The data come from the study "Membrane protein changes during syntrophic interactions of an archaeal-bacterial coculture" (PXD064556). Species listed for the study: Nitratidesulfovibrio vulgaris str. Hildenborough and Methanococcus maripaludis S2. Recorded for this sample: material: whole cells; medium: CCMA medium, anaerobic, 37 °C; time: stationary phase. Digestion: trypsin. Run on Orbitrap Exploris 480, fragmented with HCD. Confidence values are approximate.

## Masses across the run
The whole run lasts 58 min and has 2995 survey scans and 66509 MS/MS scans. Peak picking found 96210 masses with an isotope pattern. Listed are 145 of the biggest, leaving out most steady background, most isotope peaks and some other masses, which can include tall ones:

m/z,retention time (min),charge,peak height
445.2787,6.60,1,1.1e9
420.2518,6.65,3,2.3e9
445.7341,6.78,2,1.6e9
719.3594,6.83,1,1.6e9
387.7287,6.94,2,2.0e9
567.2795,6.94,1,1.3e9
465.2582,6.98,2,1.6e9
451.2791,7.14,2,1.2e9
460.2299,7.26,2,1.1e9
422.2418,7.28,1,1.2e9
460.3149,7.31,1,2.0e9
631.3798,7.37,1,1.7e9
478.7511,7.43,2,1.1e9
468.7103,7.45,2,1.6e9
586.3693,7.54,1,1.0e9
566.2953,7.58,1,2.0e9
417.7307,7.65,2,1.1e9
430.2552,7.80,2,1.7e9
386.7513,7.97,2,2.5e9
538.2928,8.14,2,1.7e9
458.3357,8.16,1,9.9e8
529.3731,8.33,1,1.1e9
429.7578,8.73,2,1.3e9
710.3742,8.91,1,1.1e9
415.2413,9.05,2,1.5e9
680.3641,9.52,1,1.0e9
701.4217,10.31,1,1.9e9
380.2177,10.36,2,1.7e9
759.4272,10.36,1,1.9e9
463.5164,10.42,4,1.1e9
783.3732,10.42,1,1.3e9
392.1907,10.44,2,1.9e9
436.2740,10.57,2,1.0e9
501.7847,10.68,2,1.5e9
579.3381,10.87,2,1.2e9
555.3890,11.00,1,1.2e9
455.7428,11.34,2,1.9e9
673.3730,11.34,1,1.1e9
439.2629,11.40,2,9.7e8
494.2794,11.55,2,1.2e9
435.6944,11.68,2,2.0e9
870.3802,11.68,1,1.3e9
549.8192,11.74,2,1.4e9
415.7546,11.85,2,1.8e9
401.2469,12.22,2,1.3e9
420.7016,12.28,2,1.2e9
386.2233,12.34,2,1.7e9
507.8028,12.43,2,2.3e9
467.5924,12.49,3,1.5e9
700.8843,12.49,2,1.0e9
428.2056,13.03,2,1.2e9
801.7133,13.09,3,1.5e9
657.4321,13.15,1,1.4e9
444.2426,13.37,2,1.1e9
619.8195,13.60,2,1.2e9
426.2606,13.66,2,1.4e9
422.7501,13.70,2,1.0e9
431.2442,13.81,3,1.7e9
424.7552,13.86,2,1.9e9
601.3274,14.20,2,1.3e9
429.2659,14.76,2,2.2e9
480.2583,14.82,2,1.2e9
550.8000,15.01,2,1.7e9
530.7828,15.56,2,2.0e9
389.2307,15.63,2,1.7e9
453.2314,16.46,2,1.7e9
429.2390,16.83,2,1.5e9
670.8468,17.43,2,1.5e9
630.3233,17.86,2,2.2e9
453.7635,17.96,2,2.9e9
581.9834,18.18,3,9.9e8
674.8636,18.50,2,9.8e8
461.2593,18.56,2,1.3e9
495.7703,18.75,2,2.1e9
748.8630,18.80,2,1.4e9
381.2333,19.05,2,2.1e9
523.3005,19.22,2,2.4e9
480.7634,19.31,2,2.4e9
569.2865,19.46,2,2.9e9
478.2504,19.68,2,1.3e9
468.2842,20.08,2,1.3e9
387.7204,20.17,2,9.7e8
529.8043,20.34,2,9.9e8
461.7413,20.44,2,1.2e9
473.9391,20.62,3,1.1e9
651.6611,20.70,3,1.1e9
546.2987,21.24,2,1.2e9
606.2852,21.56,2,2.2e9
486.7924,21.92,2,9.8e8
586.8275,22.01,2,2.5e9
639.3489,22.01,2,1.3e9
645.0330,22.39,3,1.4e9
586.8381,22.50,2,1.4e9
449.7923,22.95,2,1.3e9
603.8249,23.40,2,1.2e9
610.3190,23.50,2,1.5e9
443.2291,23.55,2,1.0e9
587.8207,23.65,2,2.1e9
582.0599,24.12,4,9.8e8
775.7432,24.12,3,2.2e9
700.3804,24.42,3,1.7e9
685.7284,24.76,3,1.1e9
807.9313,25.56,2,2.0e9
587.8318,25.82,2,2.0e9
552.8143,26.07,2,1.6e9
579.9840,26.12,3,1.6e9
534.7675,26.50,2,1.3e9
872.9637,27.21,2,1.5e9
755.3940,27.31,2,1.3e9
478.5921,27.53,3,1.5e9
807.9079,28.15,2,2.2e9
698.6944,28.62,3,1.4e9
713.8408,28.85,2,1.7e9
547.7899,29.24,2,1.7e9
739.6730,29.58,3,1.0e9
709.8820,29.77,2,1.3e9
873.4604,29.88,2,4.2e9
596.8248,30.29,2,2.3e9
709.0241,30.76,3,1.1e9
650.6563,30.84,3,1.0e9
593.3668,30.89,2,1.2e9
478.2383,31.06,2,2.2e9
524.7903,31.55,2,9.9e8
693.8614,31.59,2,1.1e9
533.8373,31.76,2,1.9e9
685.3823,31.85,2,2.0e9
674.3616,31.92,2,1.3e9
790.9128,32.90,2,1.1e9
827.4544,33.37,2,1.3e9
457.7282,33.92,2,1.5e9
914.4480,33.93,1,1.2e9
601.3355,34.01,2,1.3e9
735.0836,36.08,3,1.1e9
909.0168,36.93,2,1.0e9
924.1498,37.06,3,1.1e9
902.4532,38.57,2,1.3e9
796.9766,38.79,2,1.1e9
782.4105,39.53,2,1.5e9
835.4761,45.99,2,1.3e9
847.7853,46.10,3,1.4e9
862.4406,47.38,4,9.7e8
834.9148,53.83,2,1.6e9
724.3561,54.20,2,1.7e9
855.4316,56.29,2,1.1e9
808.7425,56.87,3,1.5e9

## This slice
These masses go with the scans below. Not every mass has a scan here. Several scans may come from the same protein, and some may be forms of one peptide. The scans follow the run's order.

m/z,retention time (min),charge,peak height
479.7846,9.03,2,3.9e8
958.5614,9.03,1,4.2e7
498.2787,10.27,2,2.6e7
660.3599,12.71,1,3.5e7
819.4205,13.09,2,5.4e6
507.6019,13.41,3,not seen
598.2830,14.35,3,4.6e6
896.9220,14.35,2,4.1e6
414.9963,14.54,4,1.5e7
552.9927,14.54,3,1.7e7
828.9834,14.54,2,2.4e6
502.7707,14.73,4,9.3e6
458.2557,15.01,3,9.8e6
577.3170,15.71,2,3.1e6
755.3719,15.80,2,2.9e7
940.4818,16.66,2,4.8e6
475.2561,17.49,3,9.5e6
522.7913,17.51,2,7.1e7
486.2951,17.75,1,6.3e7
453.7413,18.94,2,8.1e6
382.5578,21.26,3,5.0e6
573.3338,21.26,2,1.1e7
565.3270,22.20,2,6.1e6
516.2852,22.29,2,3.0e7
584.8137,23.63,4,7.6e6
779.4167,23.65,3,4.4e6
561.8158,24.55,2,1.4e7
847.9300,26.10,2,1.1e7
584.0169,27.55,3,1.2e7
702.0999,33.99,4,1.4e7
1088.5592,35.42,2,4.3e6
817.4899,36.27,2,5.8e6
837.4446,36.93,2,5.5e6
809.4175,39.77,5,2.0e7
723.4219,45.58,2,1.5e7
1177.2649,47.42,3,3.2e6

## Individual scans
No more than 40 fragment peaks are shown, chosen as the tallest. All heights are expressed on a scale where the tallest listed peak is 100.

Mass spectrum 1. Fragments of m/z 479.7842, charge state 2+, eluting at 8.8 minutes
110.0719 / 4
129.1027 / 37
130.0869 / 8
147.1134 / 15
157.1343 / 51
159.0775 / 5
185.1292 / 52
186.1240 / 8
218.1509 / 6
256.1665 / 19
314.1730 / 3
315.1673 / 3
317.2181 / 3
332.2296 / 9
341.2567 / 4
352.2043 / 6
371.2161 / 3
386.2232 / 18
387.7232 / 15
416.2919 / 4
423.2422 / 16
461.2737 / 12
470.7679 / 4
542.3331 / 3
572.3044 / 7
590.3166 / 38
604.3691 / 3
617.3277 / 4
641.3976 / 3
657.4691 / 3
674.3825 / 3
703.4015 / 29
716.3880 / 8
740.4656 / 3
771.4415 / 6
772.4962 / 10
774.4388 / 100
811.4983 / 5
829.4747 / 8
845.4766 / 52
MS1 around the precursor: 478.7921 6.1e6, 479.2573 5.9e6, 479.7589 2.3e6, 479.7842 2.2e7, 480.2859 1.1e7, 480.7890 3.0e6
Annotation: y(1) +K = 147.1134; y(3) +GK = 332.2296; y(4) +E = 461.2737; y(5) +E = 590.3166; y(6) +I = 703.4015; y(6)^2+ = 352.2043; y(7) +A = 774.4388; y(7)^2+ = 387.7232; y(8) +A = 845.4766; y(8)^2+ = 423.2422; b(2) +LA = 185.1292; b(3) +A = 256.1665; y(1)-H2O = 129.1027; y(1)-NH3 = 130.0869; y(5)-H2O = 572.3044; a(2) = 157.1343; internal-GK = 186.1240; internal-AIE = 314.1730; internal-EGK = 315.1673
First choice: LAAIEEGKK
Match probability: 0.99

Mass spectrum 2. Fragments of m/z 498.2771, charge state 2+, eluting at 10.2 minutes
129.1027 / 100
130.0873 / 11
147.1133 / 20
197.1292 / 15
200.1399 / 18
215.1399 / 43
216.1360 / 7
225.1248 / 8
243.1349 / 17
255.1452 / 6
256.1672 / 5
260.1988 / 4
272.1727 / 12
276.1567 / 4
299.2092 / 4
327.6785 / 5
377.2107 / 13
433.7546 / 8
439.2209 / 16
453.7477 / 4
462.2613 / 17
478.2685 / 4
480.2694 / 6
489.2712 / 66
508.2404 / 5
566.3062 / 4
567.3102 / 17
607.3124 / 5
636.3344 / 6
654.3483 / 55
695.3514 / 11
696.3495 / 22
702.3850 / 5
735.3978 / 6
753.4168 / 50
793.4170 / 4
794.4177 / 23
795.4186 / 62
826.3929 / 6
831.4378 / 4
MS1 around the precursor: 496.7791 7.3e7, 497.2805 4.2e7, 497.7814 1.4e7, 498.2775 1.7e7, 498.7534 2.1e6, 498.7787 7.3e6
Annotation: y(1) +K = 147.1133; y(2) +E = 276.1567; y(3) +Y = 439.2209; y(4) +K = 567.3102; y(5) +S = 654.3483; y(5)^2+ = 327.6785; y(6) +V = 753.4168; y(6)^2+ = 377.2107; y(7)^2+ +L = 433.7546; b(2) +EL = 243.1349; y(1)-H2O = 129.1027; y(1)-NH3 = 130.0873; y(5)-H2O = 636.3344; b(2)-H2O = 225.1248; b(6)-H2O = 702.3850; a(2) = 215.1399; prec-H2O^2+ = 489.2712; internal-SK = 216.1360; internal-VSKY = 478.2685; internal-SKYE = 508.2404
First choice: ELVSKYEK
Match probability: 0.99

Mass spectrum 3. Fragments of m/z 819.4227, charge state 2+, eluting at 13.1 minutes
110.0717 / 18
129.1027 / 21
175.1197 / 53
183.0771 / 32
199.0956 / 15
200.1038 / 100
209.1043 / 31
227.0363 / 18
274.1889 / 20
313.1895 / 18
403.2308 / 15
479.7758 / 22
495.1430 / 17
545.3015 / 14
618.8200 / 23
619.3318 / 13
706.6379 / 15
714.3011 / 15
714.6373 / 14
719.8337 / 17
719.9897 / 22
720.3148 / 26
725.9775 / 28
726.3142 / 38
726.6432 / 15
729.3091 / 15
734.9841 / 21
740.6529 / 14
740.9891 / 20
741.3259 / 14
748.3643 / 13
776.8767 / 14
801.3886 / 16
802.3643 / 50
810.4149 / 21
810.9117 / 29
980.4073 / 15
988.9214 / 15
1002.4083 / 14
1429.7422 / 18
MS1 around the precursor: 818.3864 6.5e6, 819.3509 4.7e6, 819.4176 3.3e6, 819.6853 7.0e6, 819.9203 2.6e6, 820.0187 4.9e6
Annotation: y(13) = 1429.7422; b(2) +HA = 209.1043; y(1)-H2O = 129.1027; prec-H2O^2+ = 810.4149; prec-NH3^2+ = 810.9117; imm H = 110.0717
First choice: HAENNAVNAIEEAKK
Match probability: 0.60

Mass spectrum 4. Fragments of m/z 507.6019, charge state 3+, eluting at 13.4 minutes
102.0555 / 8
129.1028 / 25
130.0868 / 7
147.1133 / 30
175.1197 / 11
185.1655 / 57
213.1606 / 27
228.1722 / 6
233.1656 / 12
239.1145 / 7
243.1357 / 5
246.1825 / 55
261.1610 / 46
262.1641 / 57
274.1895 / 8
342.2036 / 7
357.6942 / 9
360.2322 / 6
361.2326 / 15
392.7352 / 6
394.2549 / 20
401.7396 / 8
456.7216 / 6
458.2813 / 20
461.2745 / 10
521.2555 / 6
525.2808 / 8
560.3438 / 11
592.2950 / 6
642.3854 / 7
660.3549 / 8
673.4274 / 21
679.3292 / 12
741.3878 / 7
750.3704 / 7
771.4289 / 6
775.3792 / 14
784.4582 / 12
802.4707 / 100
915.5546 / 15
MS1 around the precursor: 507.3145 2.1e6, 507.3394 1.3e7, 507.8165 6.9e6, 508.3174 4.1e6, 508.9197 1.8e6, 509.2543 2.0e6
Annotation: y(1) +K = 147.1133; y(5) = 521.2555; y(6) +A = 592.2950; y(7) +S = 679.3292; y(8) +A = 750.3704; b(6) = 642.3854; b(7) +E = 771.4289; y(1)-H2O = 129.1028; y(1)-NH3 = 130.0868; imm E = 102.0555
First choice: KIISEAEASAESSAK
Match probability: 0.90
Probable second peptide in the scan: VIELVKGEK (2+), giving b(2) = 213.1606; b(3) = 342.2036; y(4) = 461.2745; y(5) = 560.3438; y(6) = 673.4274; y(7) = 802.4707; y(8) = 915.5546

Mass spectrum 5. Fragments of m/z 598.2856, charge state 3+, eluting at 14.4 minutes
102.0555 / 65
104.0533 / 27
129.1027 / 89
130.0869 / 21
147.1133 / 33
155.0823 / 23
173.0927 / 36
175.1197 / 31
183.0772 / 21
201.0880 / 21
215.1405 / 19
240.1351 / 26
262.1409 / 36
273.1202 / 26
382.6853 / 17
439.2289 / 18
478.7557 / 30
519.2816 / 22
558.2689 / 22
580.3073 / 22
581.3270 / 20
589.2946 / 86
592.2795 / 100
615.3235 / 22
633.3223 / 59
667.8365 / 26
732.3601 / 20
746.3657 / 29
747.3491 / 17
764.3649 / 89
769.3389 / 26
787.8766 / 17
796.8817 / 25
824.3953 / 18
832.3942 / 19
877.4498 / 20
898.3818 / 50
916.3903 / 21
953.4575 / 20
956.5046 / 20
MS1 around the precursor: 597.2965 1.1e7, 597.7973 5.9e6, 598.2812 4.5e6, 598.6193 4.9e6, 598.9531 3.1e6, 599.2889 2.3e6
Annotation: y(1) +K = 147.1133; y(2) +D = 262.1409; y(4) +KE = 519.2816; y(5) +N = 633.3223; y(6) +M = 764.3649; y(6)^2+ = 382.6853; y(7) +I = 877.4498; y(7)^2+ = 439.2289; y(11)^2+ = 667.8365; y(12)^2+ +E = 732.3601; y(13)^2+ +E = 796.8817; y(14)^2+ +A = 832.3942; b(2) +EA = 201.0880; b(8) = 916.3903; y(1)-H2O = 129.1027; y(1)-NH3 = 130.0869; y(13)-H2O^2+ = 787.8766; b(2)-H2O = 183.0772; b(7)-H2O = 769.3389; b(8)-H2O = 898.3818; a(1) = 102.0555; a(2) = 173.0927; prec-H2O^3+ = 592.2795; imm M = 104.0533
First choice: EAEEKAEEIMNKEDK
Match probability: 0.99

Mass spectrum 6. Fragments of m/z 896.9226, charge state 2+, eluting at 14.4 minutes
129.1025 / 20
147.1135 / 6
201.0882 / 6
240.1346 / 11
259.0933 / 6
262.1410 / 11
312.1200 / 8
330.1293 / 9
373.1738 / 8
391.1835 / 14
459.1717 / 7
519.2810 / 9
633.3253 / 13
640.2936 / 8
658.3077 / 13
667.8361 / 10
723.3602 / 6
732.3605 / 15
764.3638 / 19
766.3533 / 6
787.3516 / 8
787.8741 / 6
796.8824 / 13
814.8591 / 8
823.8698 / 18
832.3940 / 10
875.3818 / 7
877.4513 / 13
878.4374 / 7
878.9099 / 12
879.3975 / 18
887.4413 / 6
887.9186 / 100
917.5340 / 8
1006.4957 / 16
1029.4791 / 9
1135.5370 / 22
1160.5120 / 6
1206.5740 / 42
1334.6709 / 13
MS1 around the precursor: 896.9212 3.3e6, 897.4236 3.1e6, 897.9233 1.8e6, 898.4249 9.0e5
The same neutral mass as scan 5, at another charge and at about the same time. The peaks in common include that scan's y(4), y(5), y(6), y(7), y(11)^2+, y(12)^2+, y(13)^2+ and y(14)^2+.
Annotation: y(1) +K = 147.1135; y(2) +D = 262.1410; y(3) +E = 391.1835; y(4) +K = 519.2810; y(5) +N = 633.3253; y(6) +M = 764.3638; y(7) +I = 877.4513; y(8) +E = 1006.4957; y(9) +E = 1135.5370; y(10) +A = 1206.5740; y(11) +K = 1334.6709; y(11)^2+ = 667.8361; y(12)^2+ +E = 732.3605; y(13)^2+ +E = 796.8824; y(14)^2+ +A = 832.3940; b(2) +EA = 201.0882; b(3) +E = 330.1293; b(4) +E = 459.1717; b(6) +KA = 658.3077; b(7) +E = 787.3516; b(9) +EI = 1029.4791; b(10) +M = 1160.5120; b(13)^2+ +NKE = 766.3533; b(14)^2+ +D = 823.8698; y(1)-H2O = 129.1025; y(3)-H2O = 373.1738; y(12)-H2O^2+ = 723.3602; y(13)-H2O^2+ = 787.8741; b(3)-H2O = 312.1200; b(6)-H2O = 640.2936; b(14)-H2O^2+ = 814.8591; prec-H2O^2+ = 887.9186; internal-EE = 259.0933
First choice: EAEEKAEEIMNKEDK
Match probability: 0.99

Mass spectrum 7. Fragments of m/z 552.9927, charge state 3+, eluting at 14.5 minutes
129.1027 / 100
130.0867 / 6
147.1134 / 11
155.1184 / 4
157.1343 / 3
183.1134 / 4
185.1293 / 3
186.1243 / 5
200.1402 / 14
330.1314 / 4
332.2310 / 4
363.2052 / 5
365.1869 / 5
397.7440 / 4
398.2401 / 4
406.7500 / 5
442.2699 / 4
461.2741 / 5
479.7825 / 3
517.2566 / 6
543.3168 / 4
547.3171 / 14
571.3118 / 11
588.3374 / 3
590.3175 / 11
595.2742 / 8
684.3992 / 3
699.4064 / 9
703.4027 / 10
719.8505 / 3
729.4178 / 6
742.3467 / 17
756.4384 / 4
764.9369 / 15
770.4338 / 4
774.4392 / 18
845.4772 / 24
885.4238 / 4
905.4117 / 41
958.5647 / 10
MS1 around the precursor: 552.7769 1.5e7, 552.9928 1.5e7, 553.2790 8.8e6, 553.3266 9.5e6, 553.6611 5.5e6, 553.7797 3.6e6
Relative to scan 1, this peptide measures about 698.40 Da heavier. The peaks in common include that scan's y(1), y(3), y(4), y(5), y(6), y(7) and y(8).
Annotation: y(1) +K = 147.1134; y(3) +GK = 332.2310; y(4) +E = 461.2741; y(5) +E = 590.3175; y(6) +I = 703.4027; y(7) +A = 774.4392; y(8) +A = 845.4772; y(9) +L = 958.5647; y(9)^2+ = 479.7825; y(13)^2+ = 729.4178; y(14)^2+ +A = 764.9369; b(2) +KA = 200.1402; b(5) +EEI = 571.3118; b(6) +K = 699.4064; b(7)^2+ +L = 406.7500; b(8)^2+ +A = 442.2699; y(1)-H2O = 129.1027; y(1)-NH3 = 130.0867; b(2)-NH3 = 183.1134; b(7)-H2O^2+ = 397.7440; b(7)-NH3^2+ = 398.2401; a(5) = 543.3168; prec-NH3^3+ = 547.3171; internal-LA-CO = 157.1343; internal-LA = 185.1293; internal-GK = 186.1243; internal-AEE = 330.1314
First choice: KAEEIKLAAIEEGKK
Match probability: 0.99
Probable second peptide in the scan: AKYFTESMK (2+), giving b(3) = 363.2052; y(3) = 365.1869; y(5) = 595.2742; y(6) = 742.3467; y(7) = 905.4117

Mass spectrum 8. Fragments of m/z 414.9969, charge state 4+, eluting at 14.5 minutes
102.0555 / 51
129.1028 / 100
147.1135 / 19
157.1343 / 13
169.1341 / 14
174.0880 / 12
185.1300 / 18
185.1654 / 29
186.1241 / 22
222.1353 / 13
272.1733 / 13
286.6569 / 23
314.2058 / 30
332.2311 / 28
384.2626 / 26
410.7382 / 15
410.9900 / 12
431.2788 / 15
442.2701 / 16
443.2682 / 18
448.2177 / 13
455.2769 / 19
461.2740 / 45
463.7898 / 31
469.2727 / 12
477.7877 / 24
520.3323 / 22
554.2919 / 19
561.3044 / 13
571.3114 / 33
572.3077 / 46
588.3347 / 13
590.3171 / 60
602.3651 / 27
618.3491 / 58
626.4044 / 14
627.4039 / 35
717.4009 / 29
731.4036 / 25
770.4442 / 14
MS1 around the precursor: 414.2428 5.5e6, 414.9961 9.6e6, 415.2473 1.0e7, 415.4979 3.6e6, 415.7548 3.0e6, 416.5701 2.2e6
Same neutral mass as scan 7, at another charge and at about the same time. Shared peaks include that scan's b(5), b(8)^2+, y(1), y(3), y(4) and y(5).
Annotation: y(1) +K = 147.1135; y(3) +GK = 332.2311; y(4) +E = 461.2740; y(5) +E = 590.3171; b(5) = 571.3114; b(8)^2+ +KLA = 442.2701; b(9)^2+ +A = 477.7877; y(1)-H2O = 129.1028; y(4)-H2O = 443.2682; y(4)-H2O^2+ = 222.1353; y(5)-H2O = 572.3077; y(5)-H2O^2+ = 286.6569; b(9)-NH3^2+ = 469.2727; prec-NH3^4+ = 410.7382; internal-KLAA = 384.2626; imm E = 102.0555; prec-NH3^4+ isotope = 410.9900
First choice: KAEEIKLAAIEEGKK
Match probability: 0.99

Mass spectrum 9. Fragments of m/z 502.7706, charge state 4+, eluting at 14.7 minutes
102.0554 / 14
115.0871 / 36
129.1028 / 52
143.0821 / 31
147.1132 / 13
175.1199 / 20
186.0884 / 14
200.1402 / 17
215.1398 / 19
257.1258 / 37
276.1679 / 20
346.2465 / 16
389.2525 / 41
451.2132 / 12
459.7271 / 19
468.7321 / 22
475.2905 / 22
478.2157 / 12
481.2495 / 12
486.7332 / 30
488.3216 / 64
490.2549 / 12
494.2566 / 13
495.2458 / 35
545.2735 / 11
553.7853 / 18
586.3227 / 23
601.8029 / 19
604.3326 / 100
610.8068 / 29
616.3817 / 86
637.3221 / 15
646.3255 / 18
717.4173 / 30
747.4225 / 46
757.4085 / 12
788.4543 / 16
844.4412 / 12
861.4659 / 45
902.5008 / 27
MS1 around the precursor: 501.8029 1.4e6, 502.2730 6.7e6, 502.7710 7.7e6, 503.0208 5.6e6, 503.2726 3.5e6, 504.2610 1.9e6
Annotation: y(1) +K = 147.1132; y(3) +AK = 346.2465; y(4) +E = 475.2905; y(5) +E = 604.3326; y(6) +I = 717.4173; y(7) +A = 788.4543; y(8) +N = 902.5008; b(8)^2+ = 468.7321; b(10)^2+ +AV = 553.7853; b(11)^2+ +N = 610.8068; b(12)^2+ +A = 646.3255; y(1)-H2O = 129.1028; y(5)-H2O = 586.3227; b(8)-H2O^2+ = 459.7271; b(9)-H2O^2+ = 495.2458; b(10)-NH3^2+ = 545.2735; b(11)-H2O^2+ = 601.8029; b(12)-H2O^2+ = 637.3221; a(1) = 102.0554; a(2) = 215.1398; internal-NA = 186.0884; internal-AK = 200.1402
First choice: EIKHAENNAVNAIEEAKK
Match probability: 0.90

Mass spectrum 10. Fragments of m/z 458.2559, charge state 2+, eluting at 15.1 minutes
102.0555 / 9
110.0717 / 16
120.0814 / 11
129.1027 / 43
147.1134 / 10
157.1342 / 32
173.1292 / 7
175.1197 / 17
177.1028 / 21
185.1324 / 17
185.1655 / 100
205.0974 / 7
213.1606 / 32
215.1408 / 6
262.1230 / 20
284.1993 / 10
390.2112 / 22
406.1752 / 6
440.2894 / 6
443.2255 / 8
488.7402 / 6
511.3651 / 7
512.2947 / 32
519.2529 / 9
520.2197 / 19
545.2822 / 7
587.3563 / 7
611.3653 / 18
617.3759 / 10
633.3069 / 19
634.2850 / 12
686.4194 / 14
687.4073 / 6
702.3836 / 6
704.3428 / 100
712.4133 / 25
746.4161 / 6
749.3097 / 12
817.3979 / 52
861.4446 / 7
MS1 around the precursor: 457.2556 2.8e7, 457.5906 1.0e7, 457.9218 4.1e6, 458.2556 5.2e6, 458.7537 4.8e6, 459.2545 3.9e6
Annotation: no assignments
First choice: none found

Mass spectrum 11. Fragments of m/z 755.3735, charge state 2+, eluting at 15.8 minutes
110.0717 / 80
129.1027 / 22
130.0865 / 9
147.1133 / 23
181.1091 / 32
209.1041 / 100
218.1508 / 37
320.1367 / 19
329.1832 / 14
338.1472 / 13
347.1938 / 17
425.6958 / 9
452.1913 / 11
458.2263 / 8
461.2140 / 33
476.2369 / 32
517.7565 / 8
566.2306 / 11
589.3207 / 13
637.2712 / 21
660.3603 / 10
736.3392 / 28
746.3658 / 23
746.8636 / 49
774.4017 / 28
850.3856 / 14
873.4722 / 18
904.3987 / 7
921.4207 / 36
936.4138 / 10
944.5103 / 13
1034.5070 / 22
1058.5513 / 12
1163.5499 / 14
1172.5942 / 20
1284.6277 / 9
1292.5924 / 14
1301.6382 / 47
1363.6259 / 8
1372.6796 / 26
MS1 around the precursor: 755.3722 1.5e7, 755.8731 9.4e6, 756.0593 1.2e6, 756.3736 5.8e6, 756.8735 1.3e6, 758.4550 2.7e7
Annotation: y(1) +K = 147.1133; y(2) +A = 218.1508; y(3) +E = 347.1938; y(4) +E = 476.2369; y(5) +I = 589.3207; y(6) +A = 660.3603; y(7) +N = 774.4017; y(8) +V = 873.4722; y(9) +A = 944.5103; y(10) +N = 1058.5513; y(11) +N = 1172.5942; y(12) +E = 1301.6382; y(13) +A = 1372.6796; b(2) +HA = 209.1041; b(3) +E = 338.1472; b(4) +N = 452.1913; b(5) +N = 566.2306; b(6) +A = 637.2712; b(7) +V = 736.3392; b(8) +N = 850.3856; b(8)^2+ = 425.6958; b(9) +A = 921.4207; b(9)^2+ = 461.2140; b(10) +I = 1034.5070; b(10)^2+ = 517.7565; b(11) +E = 1163.5499; b(12) +E = 1292.5924; b(13) +A = 1363.6259; y(1)-H2O = 129.1027; y(1)-NH3 = 130.0865; y(3)-H2O = 329.1832; y(4)-H2O = 458.2263; b(3)-H2O = 320.1367; b(9)-NH3 = 904.3987; a(2) = 181.1091; prec-H2O^2+ = 746.3658; prec-NH3^2+ = 746.8636; imm H = 110.0717
First choice: HAENNAVNAIEEAK
Match probability: 0.99

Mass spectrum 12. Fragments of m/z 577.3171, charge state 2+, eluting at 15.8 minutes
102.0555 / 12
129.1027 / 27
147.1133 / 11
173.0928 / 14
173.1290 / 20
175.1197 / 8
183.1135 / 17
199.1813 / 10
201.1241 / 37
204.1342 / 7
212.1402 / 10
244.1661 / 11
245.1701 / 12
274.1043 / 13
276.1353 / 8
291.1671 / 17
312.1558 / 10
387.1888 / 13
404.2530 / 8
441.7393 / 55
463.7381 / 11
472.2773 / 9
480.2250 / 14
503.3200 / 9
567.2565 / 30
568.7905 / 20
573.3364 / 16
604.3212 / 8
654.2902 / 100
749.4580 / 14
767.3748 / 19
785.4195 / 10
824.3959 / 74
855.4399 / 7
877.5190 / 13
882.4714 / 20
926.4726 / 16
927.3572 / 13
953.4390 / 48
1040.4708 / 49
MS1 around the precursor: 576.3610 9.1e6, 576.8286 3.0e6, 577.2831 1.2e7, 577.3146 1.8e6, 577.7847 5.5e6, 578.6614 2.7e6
Annotation: y(1) +R = 175.1197; y(5) = 573.3364; y(7) +PD = 785.4195; y(8) +P = 882.4714; y(8)^2+ = 441.7393; b(2) +TA = 173.0928; a(3) = 244.1661
First choice: TAVPPDPSITR
Match probability: 0.99
Probable second peptide in the scan: LSEGLSSSMSR (2+), giving b(2) = 201.1241; b(4) = 387.1888; y(4) = 480.2250; y(5) = 567.2565; y(6) = 654.2902; y(7) = 767.3748; y(8) = 824.3959; y(9) = 953.4390; y(10) = 1040.4708

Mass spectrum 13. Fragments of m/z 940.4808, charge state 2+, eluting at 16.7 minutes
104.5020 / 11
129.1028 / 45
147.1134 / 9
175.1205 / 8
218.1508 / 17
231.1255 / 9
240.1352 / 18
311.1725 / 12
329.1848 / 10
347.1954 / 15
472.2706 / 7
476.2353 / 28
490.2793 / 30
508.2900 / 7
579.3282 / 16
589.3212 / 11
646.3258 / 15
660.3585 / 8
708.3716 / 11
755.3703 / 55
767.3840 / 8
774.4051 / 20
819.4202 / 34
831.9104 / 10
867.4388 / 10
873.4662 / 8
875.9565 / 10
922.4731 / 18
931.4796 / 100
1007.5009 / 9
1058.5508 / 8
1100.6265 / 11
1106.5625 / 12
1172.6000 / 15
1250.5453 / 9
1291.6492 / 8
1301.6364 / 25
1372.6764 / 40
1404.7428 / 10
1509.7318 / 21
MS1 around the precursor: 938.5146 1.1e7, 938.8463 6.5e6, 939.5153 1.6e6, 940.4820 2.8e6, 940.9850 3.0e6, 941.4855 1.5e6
Relative to scan 9, the neutral mass is about 128.11 Da lighter. Recurring here: that scan's b(12)^2+ and y(1). Shifted by that mass: that scan's y(5) to 476.2353 (y(4) here), y(6) to 589.3212 (y(5) here), y(7) to 660.3585 (y(6) here), y(8) to 774.4051 (y(7) here).
Annotation: y(1) +K = 147.1134; y(2) +A = 218.1508; y(3) +E = 347.1954; y(4) +E = 476.2353; y(5) +I = 589.3212; y(6) +A = 660.3585; y(7) +N = 774.4051; y(8) +V = 873.4662; y(10) +NA = 1058.5508; y(11) +N = 1172.6000; y(12) +E = 1301.6364; y(13) +A = 1372.6764; y(14) +H = 1509.7318; y(14)^2+ = 755.3703; y(15)^2+ +K = 819.4202; y(16)^2+ +I = 875.9565; b(4) = 508.2900; b(5) +A = 579.3282; b(6) +E = 708.3716; b(9) +NNA = 1007.5009; b(10) +V = 1106.5625; b(12) +NA = 1291.6492; b(12)^2+ = 646.3258; b(13) +I = 1404.7428; b(14)^2+ +E = 767.3840; b(15)^2+ +E = 831.9104; b(16)^2+ +A = 867.4388; y(1)-H2O = 129.1028; y(3)-H2O = 329.1848; b(4)-H2O = 490.2793; prec-H2O^2+ = 931.4796
First choice: EIKHAENNAVNAIEEAK
Match probability: 0.99

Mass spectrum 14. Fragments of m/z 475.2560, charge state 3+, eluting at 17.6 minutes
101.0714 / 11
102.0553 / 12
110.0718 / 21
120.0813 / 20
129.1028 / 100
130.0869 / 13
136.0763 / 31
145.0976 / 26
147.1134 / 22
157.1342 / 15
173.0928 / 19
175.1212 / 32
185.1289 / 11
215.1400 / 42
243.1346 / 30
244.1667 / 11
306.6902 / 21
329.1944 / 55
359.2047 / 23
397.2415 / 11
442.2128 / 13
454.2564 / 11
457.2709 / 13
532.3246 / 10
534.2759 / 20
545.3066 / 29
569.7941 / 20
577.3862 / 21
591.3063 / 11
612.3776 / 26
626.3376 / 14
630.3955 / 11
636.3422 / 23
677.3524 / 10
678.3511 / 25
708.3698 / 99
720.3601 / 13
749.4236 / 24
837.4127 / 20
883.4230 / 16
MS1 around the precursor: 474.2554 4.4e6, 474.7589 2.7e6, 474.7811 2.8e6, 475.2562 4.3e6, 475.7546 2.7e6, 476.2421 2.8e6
Annotation: y(1) +R = 175.1212; y(4) +HAA = 454.2564; y(5) +H = 591.3063; y(6) +E = 720.3601; y(7) +Y = 883.4230; y(7)^2+ = 442.2128; y(9)^2+ +AL = 534.2759; y(10)^2+ +A = 569.7941; y(11)^2+ +L = 626.3376; b(2) +TA = 173.0928; a(2) = 145.0976; imm E = 102.0553; imm H = 110.0718; imm Y = 136.0763
First choice: TALAALYEHHAAR
Match probability: 0.99

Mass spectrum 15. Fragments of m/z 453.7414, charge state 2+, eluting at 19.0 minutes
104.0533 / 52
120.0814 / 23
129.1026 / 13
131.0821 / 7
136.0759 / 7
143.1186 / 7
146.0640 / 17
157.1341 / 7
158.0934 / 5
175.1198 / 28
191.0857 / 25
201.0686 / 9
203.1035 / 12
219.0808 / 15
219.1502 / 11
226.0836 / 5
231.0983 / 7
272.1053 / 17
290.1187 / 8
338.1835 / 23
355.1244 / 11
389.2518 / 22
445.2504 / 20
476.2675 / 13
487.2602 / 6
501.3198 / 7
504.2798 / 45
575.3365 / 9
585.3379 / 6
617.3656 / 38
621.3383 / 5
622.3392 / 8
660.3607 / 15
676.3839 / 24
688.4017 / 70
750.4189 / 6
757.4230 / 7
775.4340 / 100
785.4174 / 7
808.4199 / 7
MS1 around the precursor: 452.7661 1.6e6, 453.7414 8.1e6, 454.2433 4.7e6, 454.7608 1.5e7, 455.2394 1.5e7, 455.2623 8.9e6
Annotation: y(1) +R = 175.1198; y(3) +TI = 389.2518; y(4) +D = 504.2798; y(5) +I = 617.3656; y(6) +A = 688.4017; y(7) +S = 775.4340; b(2) +MS = 219.0808; b(3) +A = 290.1187; y(1)-NH3 = 158.0934; y(7)-H2O = 757.4230; b(2)-H2O = 201.0686; b(3)-H2O = 272.1053; a(2) = 191.0857; imm M = 104.0533
First choice: MSAIDTIR
Match probability: 0.99

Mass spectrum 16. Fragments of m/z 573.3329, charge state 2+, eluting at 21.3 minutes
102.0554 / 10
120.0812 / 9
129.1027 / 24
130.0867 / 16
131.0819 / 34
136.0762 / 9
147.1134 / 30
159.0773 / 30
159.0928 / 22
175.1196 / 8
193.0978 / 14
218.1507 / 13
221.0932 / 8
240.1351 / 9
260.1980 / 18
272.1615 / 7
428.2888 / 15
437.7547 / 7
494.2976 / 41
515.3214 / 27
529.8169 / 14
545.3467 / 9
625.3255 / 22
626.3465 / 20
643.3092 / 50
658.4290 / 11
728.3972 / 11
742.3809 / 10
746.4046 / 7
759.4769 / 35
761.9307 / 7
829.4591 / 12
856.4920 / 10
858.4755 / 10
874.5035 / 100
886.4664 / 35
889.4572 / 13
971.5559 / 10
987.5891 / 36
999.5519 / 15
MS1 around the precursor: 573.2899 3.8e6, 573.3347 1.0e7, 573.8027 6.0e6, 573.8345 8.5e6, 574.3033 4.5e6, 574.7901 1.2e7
Annotation: y(1) +K = 147.1134; y(2) +I = 260.1980; y(4) +RE = 545.3467; y(5) +I = 658.4290; y(6) +T = 759.4769; y(7) +D = 874.5035; y(7)^2+ = 437.7547; y(8) +I = 987.5891; y(8)^2+ = 494.2976; y(9)^2+ +A = 529.8169; b(2) +SA = 159.0773; b(3) +I = 272.1615; b(8) = 886.4664; b(9) +I = 999.5519; y(1)-H2O = 129.1027; y(1)-NH3 = 130.0867; y(7)-H2O = 856.4920; a(2) = 131.0819; a(8) = 858.4755; a(9) = 971.5559; imm E = 102.0554
First choice: SAIDTIREIK
Match probability: 0.99

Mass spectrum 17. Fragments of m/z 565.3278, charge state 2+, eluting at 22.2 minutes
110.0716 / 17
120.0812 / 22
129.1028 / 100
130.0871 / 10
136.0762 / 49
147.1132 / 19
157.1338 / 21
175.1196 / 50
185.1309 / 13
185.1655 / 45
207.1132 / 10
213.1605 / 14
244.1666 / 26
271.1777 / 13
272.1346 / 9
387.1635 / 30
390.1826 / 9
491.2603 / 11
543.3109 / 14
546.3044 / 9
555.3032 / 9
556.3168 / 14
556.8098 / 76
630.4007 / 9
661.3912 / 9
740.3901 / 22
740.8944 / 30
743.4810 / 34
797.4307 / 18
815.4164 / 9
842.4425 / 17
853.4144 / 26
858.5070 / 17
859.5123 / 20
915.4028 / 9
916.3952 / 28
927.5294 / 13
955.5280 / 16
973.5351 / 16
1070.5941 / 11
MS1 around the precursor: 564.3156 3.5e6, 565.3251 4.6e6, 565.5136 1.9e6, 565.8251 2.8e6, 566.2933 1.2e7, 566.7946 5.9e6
Annotation: y(1) +R = 175.1196; y(6) = 630.4007; y(7) +L = 743.4810; y(8) +D = 858.5070; y(9) +D = 973.5351; b(2) +RD = 272.1346; b(3) +D = 387.1635; b(8) = 842.4425; b(9) +L = 955.5280; y(2)-NH3 = 271.1777; a(9) = 927.5294; prec-H2O^2+ = 556.3168; prec-NH3^2+ = 556.8098
First choice: RDDLLGATLR
Match probability: 0.90

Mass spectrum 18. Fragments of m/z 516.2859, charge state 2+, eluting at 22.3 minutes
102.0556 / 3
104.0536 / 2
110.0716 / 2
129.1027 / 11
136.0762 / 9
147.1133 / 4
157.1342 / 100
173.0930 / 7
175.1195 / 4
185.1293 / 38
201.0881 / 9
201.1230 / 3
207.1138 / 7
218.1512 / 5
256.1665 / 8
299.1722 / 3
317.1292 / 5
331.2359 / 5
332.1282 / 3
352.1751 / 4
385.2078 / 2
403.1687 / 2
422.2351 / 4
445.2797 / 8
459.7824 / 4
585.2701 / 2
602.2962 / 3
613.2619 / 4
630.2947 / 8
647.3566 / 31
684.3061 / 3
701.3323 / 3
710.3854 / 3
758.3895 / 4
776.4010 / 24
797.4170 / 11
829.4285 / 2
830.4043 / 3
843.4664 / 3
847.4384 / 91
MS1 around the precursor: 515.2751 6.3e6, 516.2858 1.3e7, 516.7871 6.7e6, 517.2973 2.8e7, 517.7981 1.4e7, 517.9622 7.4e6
Annotation: y(1) +K = 147.1133; y(2) +A = 218.1512; y(3) +L = 331.2359; y(4) +N = 445.2797; y(6) +MA = 647.3566; y(7) +E = 776.4010; y(8) +A = 847.4384; b(2) +AI = 185.1293; b(3) +A = 256.1665; b(4) +E = 385.2078; b(7) +MAN = 701.3323; y(1)-H2O = 129.1027; y(2)-NH3 = 201.1230; y(7)-H2O = 758.3895; y(8)-H2O = 829.4285; y(8)-NH3 = 830.4043; b(7)-NH3 = 684.3061; a(2) = 157.1342; internal-AE-CO = 173.0930; internal-AE = 201.0881; internal-ANL = 299.1722; internal-MAN = 317.1292; internal-AEM = 332.1282; internal-AEMA = 403.1687; imm E = 102.0556; imm M = 104.0536
First choice: AIAEMANLAK
Match probability: 0.50
Competing matches: AIAEMANIAK (0.50)

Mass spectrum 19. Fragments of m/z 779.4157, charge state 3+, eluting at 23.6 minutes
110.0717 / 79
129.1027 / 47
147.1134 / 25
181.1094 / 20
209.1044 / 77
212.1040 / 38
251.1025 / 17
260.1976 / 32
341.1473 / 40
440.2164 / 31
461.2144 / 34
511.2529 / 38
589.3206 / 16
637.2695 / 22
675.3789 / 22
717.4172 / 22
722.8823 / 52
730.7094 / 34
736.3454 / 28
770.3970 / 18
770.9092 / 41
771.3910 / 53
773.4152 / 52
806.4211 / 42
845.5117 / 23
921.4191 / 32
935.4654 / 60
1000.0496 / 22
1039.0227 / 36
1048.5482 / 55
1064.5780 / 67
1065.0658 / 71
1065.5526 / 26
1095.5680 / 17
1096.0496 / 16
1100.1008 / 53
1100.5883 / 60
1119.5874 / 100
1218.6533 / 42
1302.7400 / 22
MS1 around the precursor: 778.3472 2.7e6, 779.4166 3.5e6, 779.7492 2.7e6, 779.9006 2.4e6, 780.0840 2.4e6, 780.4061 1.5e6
Against scan 11, the neutral mass is about 826.49 Da heavier. The peaks in common include that scan's b(2), b(6), b(7), b(9), b(9)^2+ and y(1). Shifted by that mass: that scan's y(4) to 1302.7400 (y(11) here).
Annotation: y(1) +K = 147.1134; y(2) +I = 260.1976; y(5) +AEE = 589.3206; y(6) +K = 717.4172; y(7) +K = 845.5117; y(11) = 1302.7400; y(18)^2+ = 1000.0496; y(19)^2+ +E = 1064.5780; y(20)^2+ +A = 1100.1008; b(2) +HA = 209.1044; b(6) = 637.2695; b(7) +V = 736.3454; b(9) +NA = 921.4191; b(9)^2+ = 461.2144; b(19)^2+ = 1039.0227; b(20)^2+ +I = 1095.5680; y(1)-H2O = 129.1027; a(2) = 181.1094; prec-H2O^3+ = 773.4152; imm H = 110.0717
First choice: HAENNAVNAIEEAKKKAEEIK
Match probability: 0.99

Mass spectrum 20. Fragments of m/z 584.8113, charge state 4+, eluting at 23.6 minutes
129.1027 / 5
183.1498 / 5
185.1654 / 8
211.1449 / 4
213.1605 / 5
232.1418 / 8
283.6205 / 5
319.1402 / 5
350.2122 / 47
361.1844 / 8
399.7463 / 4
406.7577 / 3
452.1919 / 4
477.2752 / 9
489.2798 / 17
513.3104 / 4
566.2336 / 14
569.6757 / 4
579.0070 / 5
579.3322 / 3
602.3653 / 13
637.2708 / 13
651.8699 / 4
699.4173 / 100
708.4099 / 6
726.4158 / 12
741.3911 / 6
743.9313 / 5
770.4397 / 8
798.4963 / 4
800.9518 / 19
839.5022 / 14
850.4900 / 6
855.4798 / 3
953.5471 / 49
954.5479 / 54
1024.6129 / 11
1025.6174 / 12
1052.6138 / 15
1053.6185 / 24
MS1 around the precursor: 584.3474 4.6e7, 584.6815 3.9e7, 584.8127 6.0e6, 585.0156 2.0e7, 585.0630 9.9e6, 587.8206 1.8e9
Against scan 11, the neutral mass is about 826.48 Da heavier. The peaks in common include that scan's b(4), b(5) and b(6).
Annotation: y(11)^2+ = 651.8699; y(12)^2+ +I = 708.4099; y(13)^2+ +A = 743.9313; y(14)^2+ +N = 800.9518; y(15)^2+ +V = 850.4900; b(4) = 452.1919; b(5) +N = 566.2336; b(5)^2+ = 283.6205; b(6) +A = 637.2708; b(6)^2+ = 319.1402; y(1)-H2O = 129.1027
First choice: HAENNAVNAIEEAKKKAEEIK
Match probability: 0.90
Probable second peptide in the scan: VLLREDLNVPLKEGR (3+), giving b(2) = 213.1605; y(2) = 232.1418; y(3) = 361.1844; y(4) = 489.2798; y(5) = 602.3653; y(6) = 699.4173; b(6) = 726.4158; b(7) = 839.5022; b(8) = 953.5471; y(9) = 1025.6174; b(9) = 1052.6138

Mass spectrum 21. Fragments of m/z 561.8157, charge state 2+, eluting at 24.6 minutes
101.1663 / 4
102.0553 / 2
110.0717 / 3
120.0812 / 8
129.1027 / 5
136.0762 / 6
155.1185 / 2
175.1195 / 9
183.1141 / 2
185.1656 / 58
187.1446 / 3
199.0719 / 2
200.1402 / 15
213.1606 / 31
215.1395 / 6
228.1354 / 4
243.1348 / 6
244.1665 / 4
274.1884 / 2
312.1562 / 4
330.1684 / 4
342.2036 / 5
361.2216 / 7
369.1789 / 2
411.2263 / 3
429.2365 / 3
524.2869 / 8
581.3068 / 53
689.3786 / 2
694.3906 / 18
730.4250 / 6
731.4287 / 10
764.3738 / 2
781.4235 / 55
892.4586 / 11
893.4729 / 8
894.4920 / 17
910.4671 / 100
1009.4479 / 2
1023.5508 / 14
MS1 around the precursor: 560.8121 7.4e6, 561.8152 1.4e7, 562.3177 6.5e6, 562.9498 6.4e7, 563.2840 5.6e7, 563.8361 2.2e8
Annotation: y(1) +R = 175.1195; y(2) +V = 274.1884; y(3) +S = 361.2216; y(4) +Y = 524.2869; y(5) +G = 581.3068; y(6) +L = 694.3906; y(7) +S = 781.4235; y(8) +E = 910.4671; y(9) +L = 1023.5508; b(2) +VL = 213.1606; b(3) +E = 342.2036; b(4) +S = 429.2365; y(8)-H2O = 892.4586; b(4)-H2O = 411.2263; a(2) = 185.1656; internal-LE-CO = 215.1395; internal-LE = 243.1348; internal-LES-H2O = 312.1562; internal-LES = 330.1684; imm E = 102.0553; imm Y = 136.0762
First choice: VLESLGYSVR
Match probability: 0.99

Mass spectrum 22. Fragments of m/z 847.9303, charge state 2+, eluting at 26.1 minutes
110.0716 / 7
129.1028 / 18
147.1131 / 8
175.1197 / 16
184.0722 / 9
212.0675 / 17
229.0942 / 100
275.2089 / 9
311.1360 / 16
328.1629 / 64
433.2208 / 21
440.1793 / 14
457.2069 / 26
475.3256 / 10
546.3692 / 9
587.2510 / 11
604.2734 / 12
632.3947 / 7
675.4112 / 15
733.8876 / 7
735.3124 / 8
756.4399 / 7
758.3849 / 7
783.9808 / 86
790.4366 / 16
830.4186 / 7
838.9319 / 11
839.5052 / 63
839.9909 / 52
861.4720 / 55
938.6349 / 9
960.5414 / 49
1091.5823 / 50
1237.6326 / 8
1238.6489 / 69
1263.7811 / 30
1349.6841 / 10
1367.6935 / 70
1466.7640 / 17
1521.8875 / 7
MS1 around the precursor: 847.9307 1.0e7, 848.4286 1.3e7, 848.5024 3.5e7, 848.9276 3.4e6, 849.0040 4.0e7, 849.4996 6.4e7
Annotation: no assignments
First choice: no reliable match

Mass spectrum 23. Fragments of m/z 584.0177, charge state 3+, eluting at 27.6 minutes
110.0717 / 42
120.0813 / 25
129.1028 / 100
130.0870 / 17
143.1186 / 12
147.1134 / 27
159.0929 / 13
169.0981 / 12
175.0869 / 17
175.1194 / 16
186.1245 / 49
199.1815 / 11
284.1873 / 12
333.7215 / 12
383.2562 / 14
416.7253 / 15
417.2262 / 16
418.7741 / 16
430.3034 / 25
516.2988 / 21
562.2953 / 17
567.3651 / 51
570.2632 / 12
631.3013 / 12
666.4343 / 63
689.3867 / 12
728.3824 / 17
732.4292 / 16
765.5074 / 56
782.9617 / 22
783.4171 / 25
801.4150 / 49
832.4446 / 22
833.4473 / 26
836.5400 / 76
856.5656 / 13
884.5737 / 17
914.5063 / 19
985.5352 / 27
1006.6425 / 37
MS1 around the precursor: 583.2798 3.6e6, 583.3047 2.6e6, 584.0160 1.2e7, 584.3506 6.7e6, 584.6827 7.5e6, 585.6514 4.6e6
Annotation: y(1) +K = 147.1134; y(4) +GII = 430.3034; y(5) +H = 567.3651; y(5)^2+ = 284.1873; y(6) +V = 666.4343; y(6)^2+ = 333.7215; y(7) +V = 765.5074; y(7)^2+ = 383.2562; y(8) +A = 836.5400; y(8)^2+ = 418.7741; y(10) +GL = 1006.6425; y(15)^2+ = 732.4292; y(16)^2+ +T = 782.9617; b(2) +GK = 186.1245; b(7) = 631.3013; b(9) +LG = 801.4150; b(10) +L = 914.5063; b(11) +A = 985.5352; b(15)^2+ = 689.3867; y(1)-H2O = 129.1028; y(1)-NH3 = 130.0870; b(2)-NH3 = 169.0981; b(9)-H2O = 783.4171; imm H = 110.0717
First choice: GKTEGTGLGLAVVHGIIK
Match probability: 0.99

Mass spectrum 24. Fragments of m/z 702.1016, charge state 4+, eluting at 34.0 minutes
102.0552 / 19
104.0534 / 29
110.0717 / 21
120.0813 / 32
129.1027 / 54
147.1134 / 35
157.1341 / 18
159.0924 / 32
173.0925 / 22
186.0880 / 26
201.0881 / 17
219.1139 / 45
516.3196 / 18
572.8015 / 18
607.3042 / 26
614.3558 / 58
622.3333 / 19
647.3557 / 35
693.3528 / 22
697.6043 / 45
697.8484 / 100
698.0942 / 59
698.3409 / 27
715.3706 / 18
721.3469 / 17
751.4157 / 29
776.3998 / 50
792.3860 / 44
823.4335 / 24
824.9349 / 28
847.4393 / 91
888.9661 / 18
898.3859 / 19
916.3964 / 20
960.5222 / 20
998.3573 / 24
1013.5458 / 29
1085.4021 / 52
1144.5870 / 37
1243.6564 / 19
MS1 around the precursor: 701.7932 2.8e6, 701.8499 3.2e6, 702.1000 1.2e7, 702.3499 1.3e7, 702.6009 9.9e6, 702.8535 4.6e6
Relative to scan 5, this peptide measures about 1012.54 Da heavier. Recurring here: that scan's b(2), b(8) and y(1). Shifted by that mass, divided by the ion's charge: scan 5's y(6)^2+ to 888.9661 (y(16)^2+ here).
Annotation: y(1) +K = 147.1134; y(5) = 516.3196; y(6) +M = 647.3557; y(7) +E = 776.3998; y(8) +A = 847.4393; y(9) +I = 960.5222; y(15)^2+ = 823.4335; y(16)^2+ +M = 888.9661; b(2) +EA = 201.0881; b(8) = 916.3964; y(1)-H2O = 129.1027; y(10)-H2O = 1013.5458; y(13)-H2O^2+ = 693.3528; b(8)-H2O = 898.3859; a(1) = 102.0552; a(2) = 173.0925; prec-H2O^4+ = 697.6043; prec-NH3^4+ = 697.8484; internal-AN = 186.0880; imm M = 104.0534; prec-NH3^4+ isotope = 698.0942; prec-NH3^4+ 2nd isotope = 698.3409
First choice: EAEEKAEEIMNKEDKAIAEMANLAK
Match probability: 0.90

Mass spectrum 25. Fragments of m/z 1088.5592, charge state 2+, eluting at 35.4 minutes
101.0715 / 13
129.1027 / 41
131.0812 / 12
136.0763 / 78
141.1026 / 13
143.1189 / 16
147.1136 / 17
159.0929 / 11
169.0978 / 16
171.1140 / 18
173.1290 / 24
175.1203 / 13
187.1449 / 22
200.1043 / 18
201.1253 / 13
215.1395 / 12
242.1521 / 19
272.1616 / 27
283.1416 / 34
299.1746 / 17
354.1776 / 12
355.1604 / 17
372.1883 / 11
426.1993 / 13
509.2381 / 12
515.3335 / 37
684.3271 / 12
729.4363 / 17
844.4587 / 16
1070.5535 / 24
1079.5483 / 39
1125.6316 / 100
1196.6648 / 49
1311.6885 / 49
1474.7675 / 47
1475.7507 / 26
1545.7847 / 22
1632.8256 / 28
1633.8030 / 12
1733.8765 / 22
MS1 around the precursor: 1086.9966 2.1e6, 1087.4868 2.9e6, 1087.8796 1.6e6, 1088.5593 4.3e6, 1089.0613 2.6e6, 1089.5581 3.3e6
Annotation: y(1) +R = 175.1203; y(5) = 515.3335; y(7) +VD = 729.4363; y(8) +D = 844.4587; y(11) +PLA = 1125.6316; y(12) +A = 1196.6648; y(13) +D = 1311.6885; y(14) +Y = 1474.7675; y(15) +A = 1545.7847; y(16) +S = 1632.8256; y(17) +T = 1733.8765; b(2) +QA = 200.1043; b(4) +TA = 372.1883; b(3)-H2O = 283.1416; b(4)-H2O = 354.1776; b(4)-NH3 = 355.1604; b(5)-NH3 = 426.1993; b(8)-H2O = 684.3271; a(1) = 101.0715; prec-H2O^2+ = 1079.5483; internal-AP-CO = 141.1026; internal-GL-CO = 143.1189; internal-AP = 169.0978; internal-GL = 171.1140; imm Y = 136.0763
First choice: QATAATSAYDAPLADVDGLVAR
Match probability: 0.99

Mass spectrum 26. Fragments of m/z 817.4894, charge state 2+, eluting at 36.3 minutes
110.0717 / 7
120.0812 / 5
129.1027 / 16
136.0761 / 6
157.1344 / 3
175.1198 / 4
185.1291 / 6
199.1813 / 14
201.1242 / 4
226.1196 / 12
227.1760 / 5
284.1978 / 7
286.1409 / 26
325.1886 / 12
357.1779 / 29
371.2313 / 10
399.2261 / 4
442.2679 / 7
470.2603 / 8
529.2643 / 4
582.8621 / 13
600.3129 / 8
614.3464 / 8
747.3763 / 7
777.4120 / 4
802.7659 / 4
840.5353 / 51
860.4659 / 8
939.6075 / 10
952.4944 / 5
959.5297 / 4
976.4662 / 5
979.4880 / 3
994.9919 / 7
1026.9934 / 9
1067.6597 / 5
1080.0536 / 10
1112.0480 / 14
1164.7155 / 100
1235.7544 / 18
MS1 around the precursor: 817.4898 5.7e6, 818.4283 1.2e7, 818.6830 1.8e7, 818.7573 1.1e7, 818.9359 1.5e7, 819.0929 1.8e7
Annotation: y(1) +R = 175.1198; y(8) = 840.5353; y(9) +V = 939.6075; y(10) +Q = 1067.6597; y(11) +P = 1164.7155; y(11)^2+ = 582.8621; y(12) +A = 1235.7544; b(3) +IGD = 286.1409; b(4) +I = 399.2261; b(5) +A = 470.2603; b(8)-NH3 = 777.4120; a(4) = 371.2313; a(5) = 442.2679; internal-IA-CO = 157.1344; internal-IA = 185.1291; internal-IL-CO = 199.1813; internal-PQ = 226.1196; internal-IL = 227.1760; internal-PQV = 325.1886; internal-GDIA = 357.1779
First choice: IGDIAPQVPVILVSGR
Match probability: 0.90

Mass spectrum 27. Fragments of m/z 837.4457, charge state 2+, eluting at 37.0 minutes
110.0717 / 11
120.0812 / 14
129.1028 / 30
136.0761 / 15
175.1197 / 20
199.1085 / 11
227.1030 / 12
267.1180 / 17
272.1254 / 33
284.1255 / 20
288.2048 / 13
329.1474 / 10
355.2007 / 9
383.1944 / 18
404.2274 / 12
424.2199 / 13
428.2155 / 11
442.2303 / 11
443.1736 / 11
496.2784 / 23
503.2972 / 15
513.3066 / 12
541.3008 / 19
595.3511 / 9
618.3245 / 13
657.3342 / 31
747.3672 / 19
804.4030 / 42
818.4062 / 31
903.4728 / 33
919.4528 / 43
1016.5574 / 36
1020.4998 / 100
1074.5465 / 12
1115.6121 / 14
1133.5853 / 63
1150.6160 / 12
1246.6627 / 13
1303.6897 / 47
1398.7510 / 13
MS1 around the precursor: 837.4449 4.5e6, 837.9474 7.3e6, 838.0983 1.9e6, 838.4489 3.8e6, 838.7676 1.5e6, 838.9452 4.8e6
Annotation: y(1) +R = 175.1197; y(3) +TQ = 404.2274; y(4) +V = 503.2972; y(5) +D = 618.3245; y(6) +E = 747.3672; y(7) +A = 818.4062; y(8) +T = 919.4528; y(9) +T = 1020.4998; y(10) +L = 1133.5853; y(11) +L = 1246.6627; y(12) +G = 1303.6897; b(3) +GDV = 272.1254; b(5) +VG = 428.2155; b(6) +L = 541.3008; a(6) = 513.3066
First choice: GDVVGLLTTAEDVTQR
Match probability: 0.99

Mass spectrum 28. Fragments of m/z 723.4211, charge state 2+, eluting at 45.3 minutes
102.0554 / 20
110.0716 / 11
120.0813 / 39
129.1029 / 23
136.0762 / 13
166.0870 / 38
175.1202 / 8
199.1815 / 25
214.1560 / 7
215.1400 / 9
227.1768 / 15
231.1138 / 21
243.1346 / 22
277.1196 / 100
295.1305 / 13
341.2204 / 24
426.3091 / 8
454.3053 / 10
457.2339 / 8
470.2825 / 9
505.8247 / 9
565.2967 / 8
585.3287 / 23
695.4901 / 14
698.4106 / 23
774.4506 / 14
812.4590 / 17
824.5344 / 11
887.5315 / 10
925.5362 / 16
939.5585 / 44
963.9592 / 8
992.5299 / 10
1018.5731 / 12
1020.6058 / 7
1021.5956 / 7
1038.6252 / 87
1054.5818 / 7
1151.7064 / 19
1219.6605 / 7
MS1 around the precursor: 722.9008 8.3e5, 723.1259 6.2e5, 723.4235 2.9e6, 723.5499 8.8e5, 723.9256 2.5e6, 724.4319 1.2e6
Annotation: y(1) +F = 166.0870; y(2) +E = 295.1305; y(8) = 992.5299; y(10) +NI = 1219.6605; b(2) +IL = 227.1768; b(3) +N = 341.2204; b(4) +I = 454.3053; b(6) +KL = 695.4901; b(7) +E = 824.5344; b(8) +D = 939.5585; b(8)^2+ = 470.2825; b(9) +V = 1038.6252; b(10) +I = 1151.7064; y(2)-H2O = 277.1196; b(9)-H2O = 1020.6058; b(9)-NH3 = 1021.5956; a(2) = 199.1815; a(4) = 426.3091; internal-LE-CO = 215.1400; internal-LE = 243.1346; internal-LEDV = 457.2339; imm E = 102.0554; imm F = 120.0813
First choice: ILNIKLEDVIEF
Match probability: 0.99

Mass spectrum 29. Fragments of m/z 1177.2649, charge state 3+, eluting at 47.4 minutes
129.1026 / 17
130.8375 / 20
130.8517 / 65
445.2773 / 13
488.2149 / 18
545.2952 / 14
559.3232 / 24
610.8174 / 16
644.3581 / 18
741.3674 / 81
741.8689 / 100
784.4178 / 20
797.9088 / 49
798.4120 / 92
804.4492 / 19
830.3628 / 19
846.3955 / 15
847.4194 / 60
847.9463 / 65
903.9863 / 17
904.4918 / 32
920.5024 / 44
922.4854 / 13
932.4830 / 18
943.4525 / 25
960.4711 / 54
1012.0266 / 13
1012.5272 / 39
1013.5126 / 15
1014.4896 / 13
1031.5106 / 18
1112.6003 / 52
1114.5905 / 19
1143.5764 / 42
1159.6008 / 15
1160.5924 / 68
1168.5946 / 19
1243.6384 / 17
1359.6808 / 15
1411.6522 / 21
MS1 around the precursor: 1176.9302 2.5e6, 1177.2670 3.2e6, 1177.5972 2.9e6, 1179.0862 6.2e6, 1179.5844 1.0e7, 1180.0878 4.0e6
Annotation: y(11) = 1112.6003; y(12) +M = 1243.6384; b(8) = 920.5024; b(13)^2+ = 741.3674; b(14)^2+ +L = 797.9088; b(16)^2+ +VL = 903.9863; b(18)^2+ +TD = 1012.0266; y(1)-H2O = 129.1026; b(13)^2+ isotope = 741.8689; b(14)^2+ isotope = 798.4120; b(16)^2+ isotope = 904.4918; b(18)^2+ isotope = 1012.5272
First choice: ALEALREHPAMFDLVLTDFDMPEANGLELAAK isolated at M+2
Match probability: 0.60

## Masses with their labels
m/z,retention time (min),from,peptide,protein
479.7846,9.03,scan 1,LAAIEEGKK,atpH
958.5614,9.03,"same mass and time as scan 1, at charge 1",LAAIEEGKK,atpH
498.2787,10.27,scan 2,ELVSKYEK,atpH
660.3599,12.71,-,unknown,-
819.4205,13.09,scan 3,HAENNAVNAIEEAKK (uncertain),"atpH, if the peptide is right"
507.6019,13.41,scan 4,KIISEAEASAESSAK,atpH
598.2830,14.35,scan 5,EAEEKAEEIMNKEDK,atpH
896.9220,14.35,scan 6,EAEEKAEEIMNKEDK,atpH
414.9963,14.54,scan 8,KAEEIKLAAIEEGKK,atpH
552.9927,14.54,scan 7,KAEEIKLAAIEEGKK,atpH
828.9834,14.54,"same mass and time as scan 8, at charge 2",KAEEIKLAAIEEGKK,atpH
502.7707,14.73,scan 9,EIKHAENNAVNAIEEAKK,atpH
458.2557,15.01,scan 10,unknown,-
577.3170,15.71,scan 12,TAVPPDPSITR,histidine kinase (Q726T4)
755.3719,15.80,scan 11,HAENNAVNAIEEAK,atpH
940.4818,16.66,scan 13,EIKHAENNAVNAIEEAK,atpH
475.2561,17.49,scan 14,TALAALYEHHAAR,Ser/Thr protein phosphatase family protein (Q72FZ3)
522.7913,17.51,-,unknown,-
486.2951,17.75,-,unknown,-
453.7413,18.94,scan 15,MSAIDTIR,atpH
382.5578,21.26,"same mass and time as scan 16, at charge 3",SAIDTIREIK,atpH
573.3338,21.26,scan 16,SAIDTIREIK,atpH
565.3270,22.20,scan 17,RDDLLGATLR,Ser/Thr protein phosphatase family protein (Q72FZ3)
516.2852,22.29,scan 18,AIAEMANLAK (I or L uncertain),atpH
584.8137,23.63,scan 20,HAENNAVNAIEEAKKKAEEIK,atpH
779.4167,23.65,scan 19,HAENNAVNAIEEAKKKAEEIK,atpH
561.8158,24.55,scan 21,VLESLGYSVR,histidine kinase (Q726T4)
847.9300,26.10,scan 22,unknown,-
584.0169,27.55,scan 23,GKTEGTGLGLAVVHGIIK,histidine kinase (Q726T4)
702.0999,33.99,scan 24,EAEEKAEEIMNKEDKAIAEMANLAK,atpH
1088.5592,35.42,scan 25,QATAATSAYDAPLADVDGLVAR,Ser/Thr protein phosphatase family protein (Q72FZ3)
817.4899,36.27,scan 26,IGDIAPQVPVILVSGR,histidine kinase (Q726T4)
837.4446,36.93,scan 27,GDVVGLLTTAEDVTQR,histidine kinase (Q726T4)
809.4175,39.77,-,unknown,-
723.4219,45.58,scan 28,ILNIKLEDVIEF,atpH
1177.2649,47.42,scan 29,ALEALREHPAMFDLVLTDFDMPEANGLELAAK isolated at M+2 (uncertain),"histidine kinase (Q726T4), if the peptide is right"

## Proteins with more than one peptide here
- Scans 1, 2, 4, 5, 6, 7, 8, 9, 11, 13, 15, 16, 18, 19, 20, 24 and 28: 14 peptides of A1A0 ATPase, subunit H (atpH, Q6LYF3, Methanococcus maripaludis). These scans cover residues 1-88 and 91-102 of its 102 residues. Scan 3 may belong here too.
- Scans 12, 21, 23, 26 and 27: 5 peptides of histidine kinase (DVU_3022, Q726T4, Nitratidesulfovibrio vulgaris). These scans cover residues 738-753, 864-874, 955-972, 1035-1044 and 1084-1099 of its 1139 residues. Scan 29 may belong here too.
- Scans 14, 17 and 25: 3 peptides of Ser/Thr protein phosphatase family protein (DVU_0070, Q72FZ3, Nitratidesulfovibrio vulgaris). These scans cover residues 283-304, 384-393 and 410-422 of its 451 residues.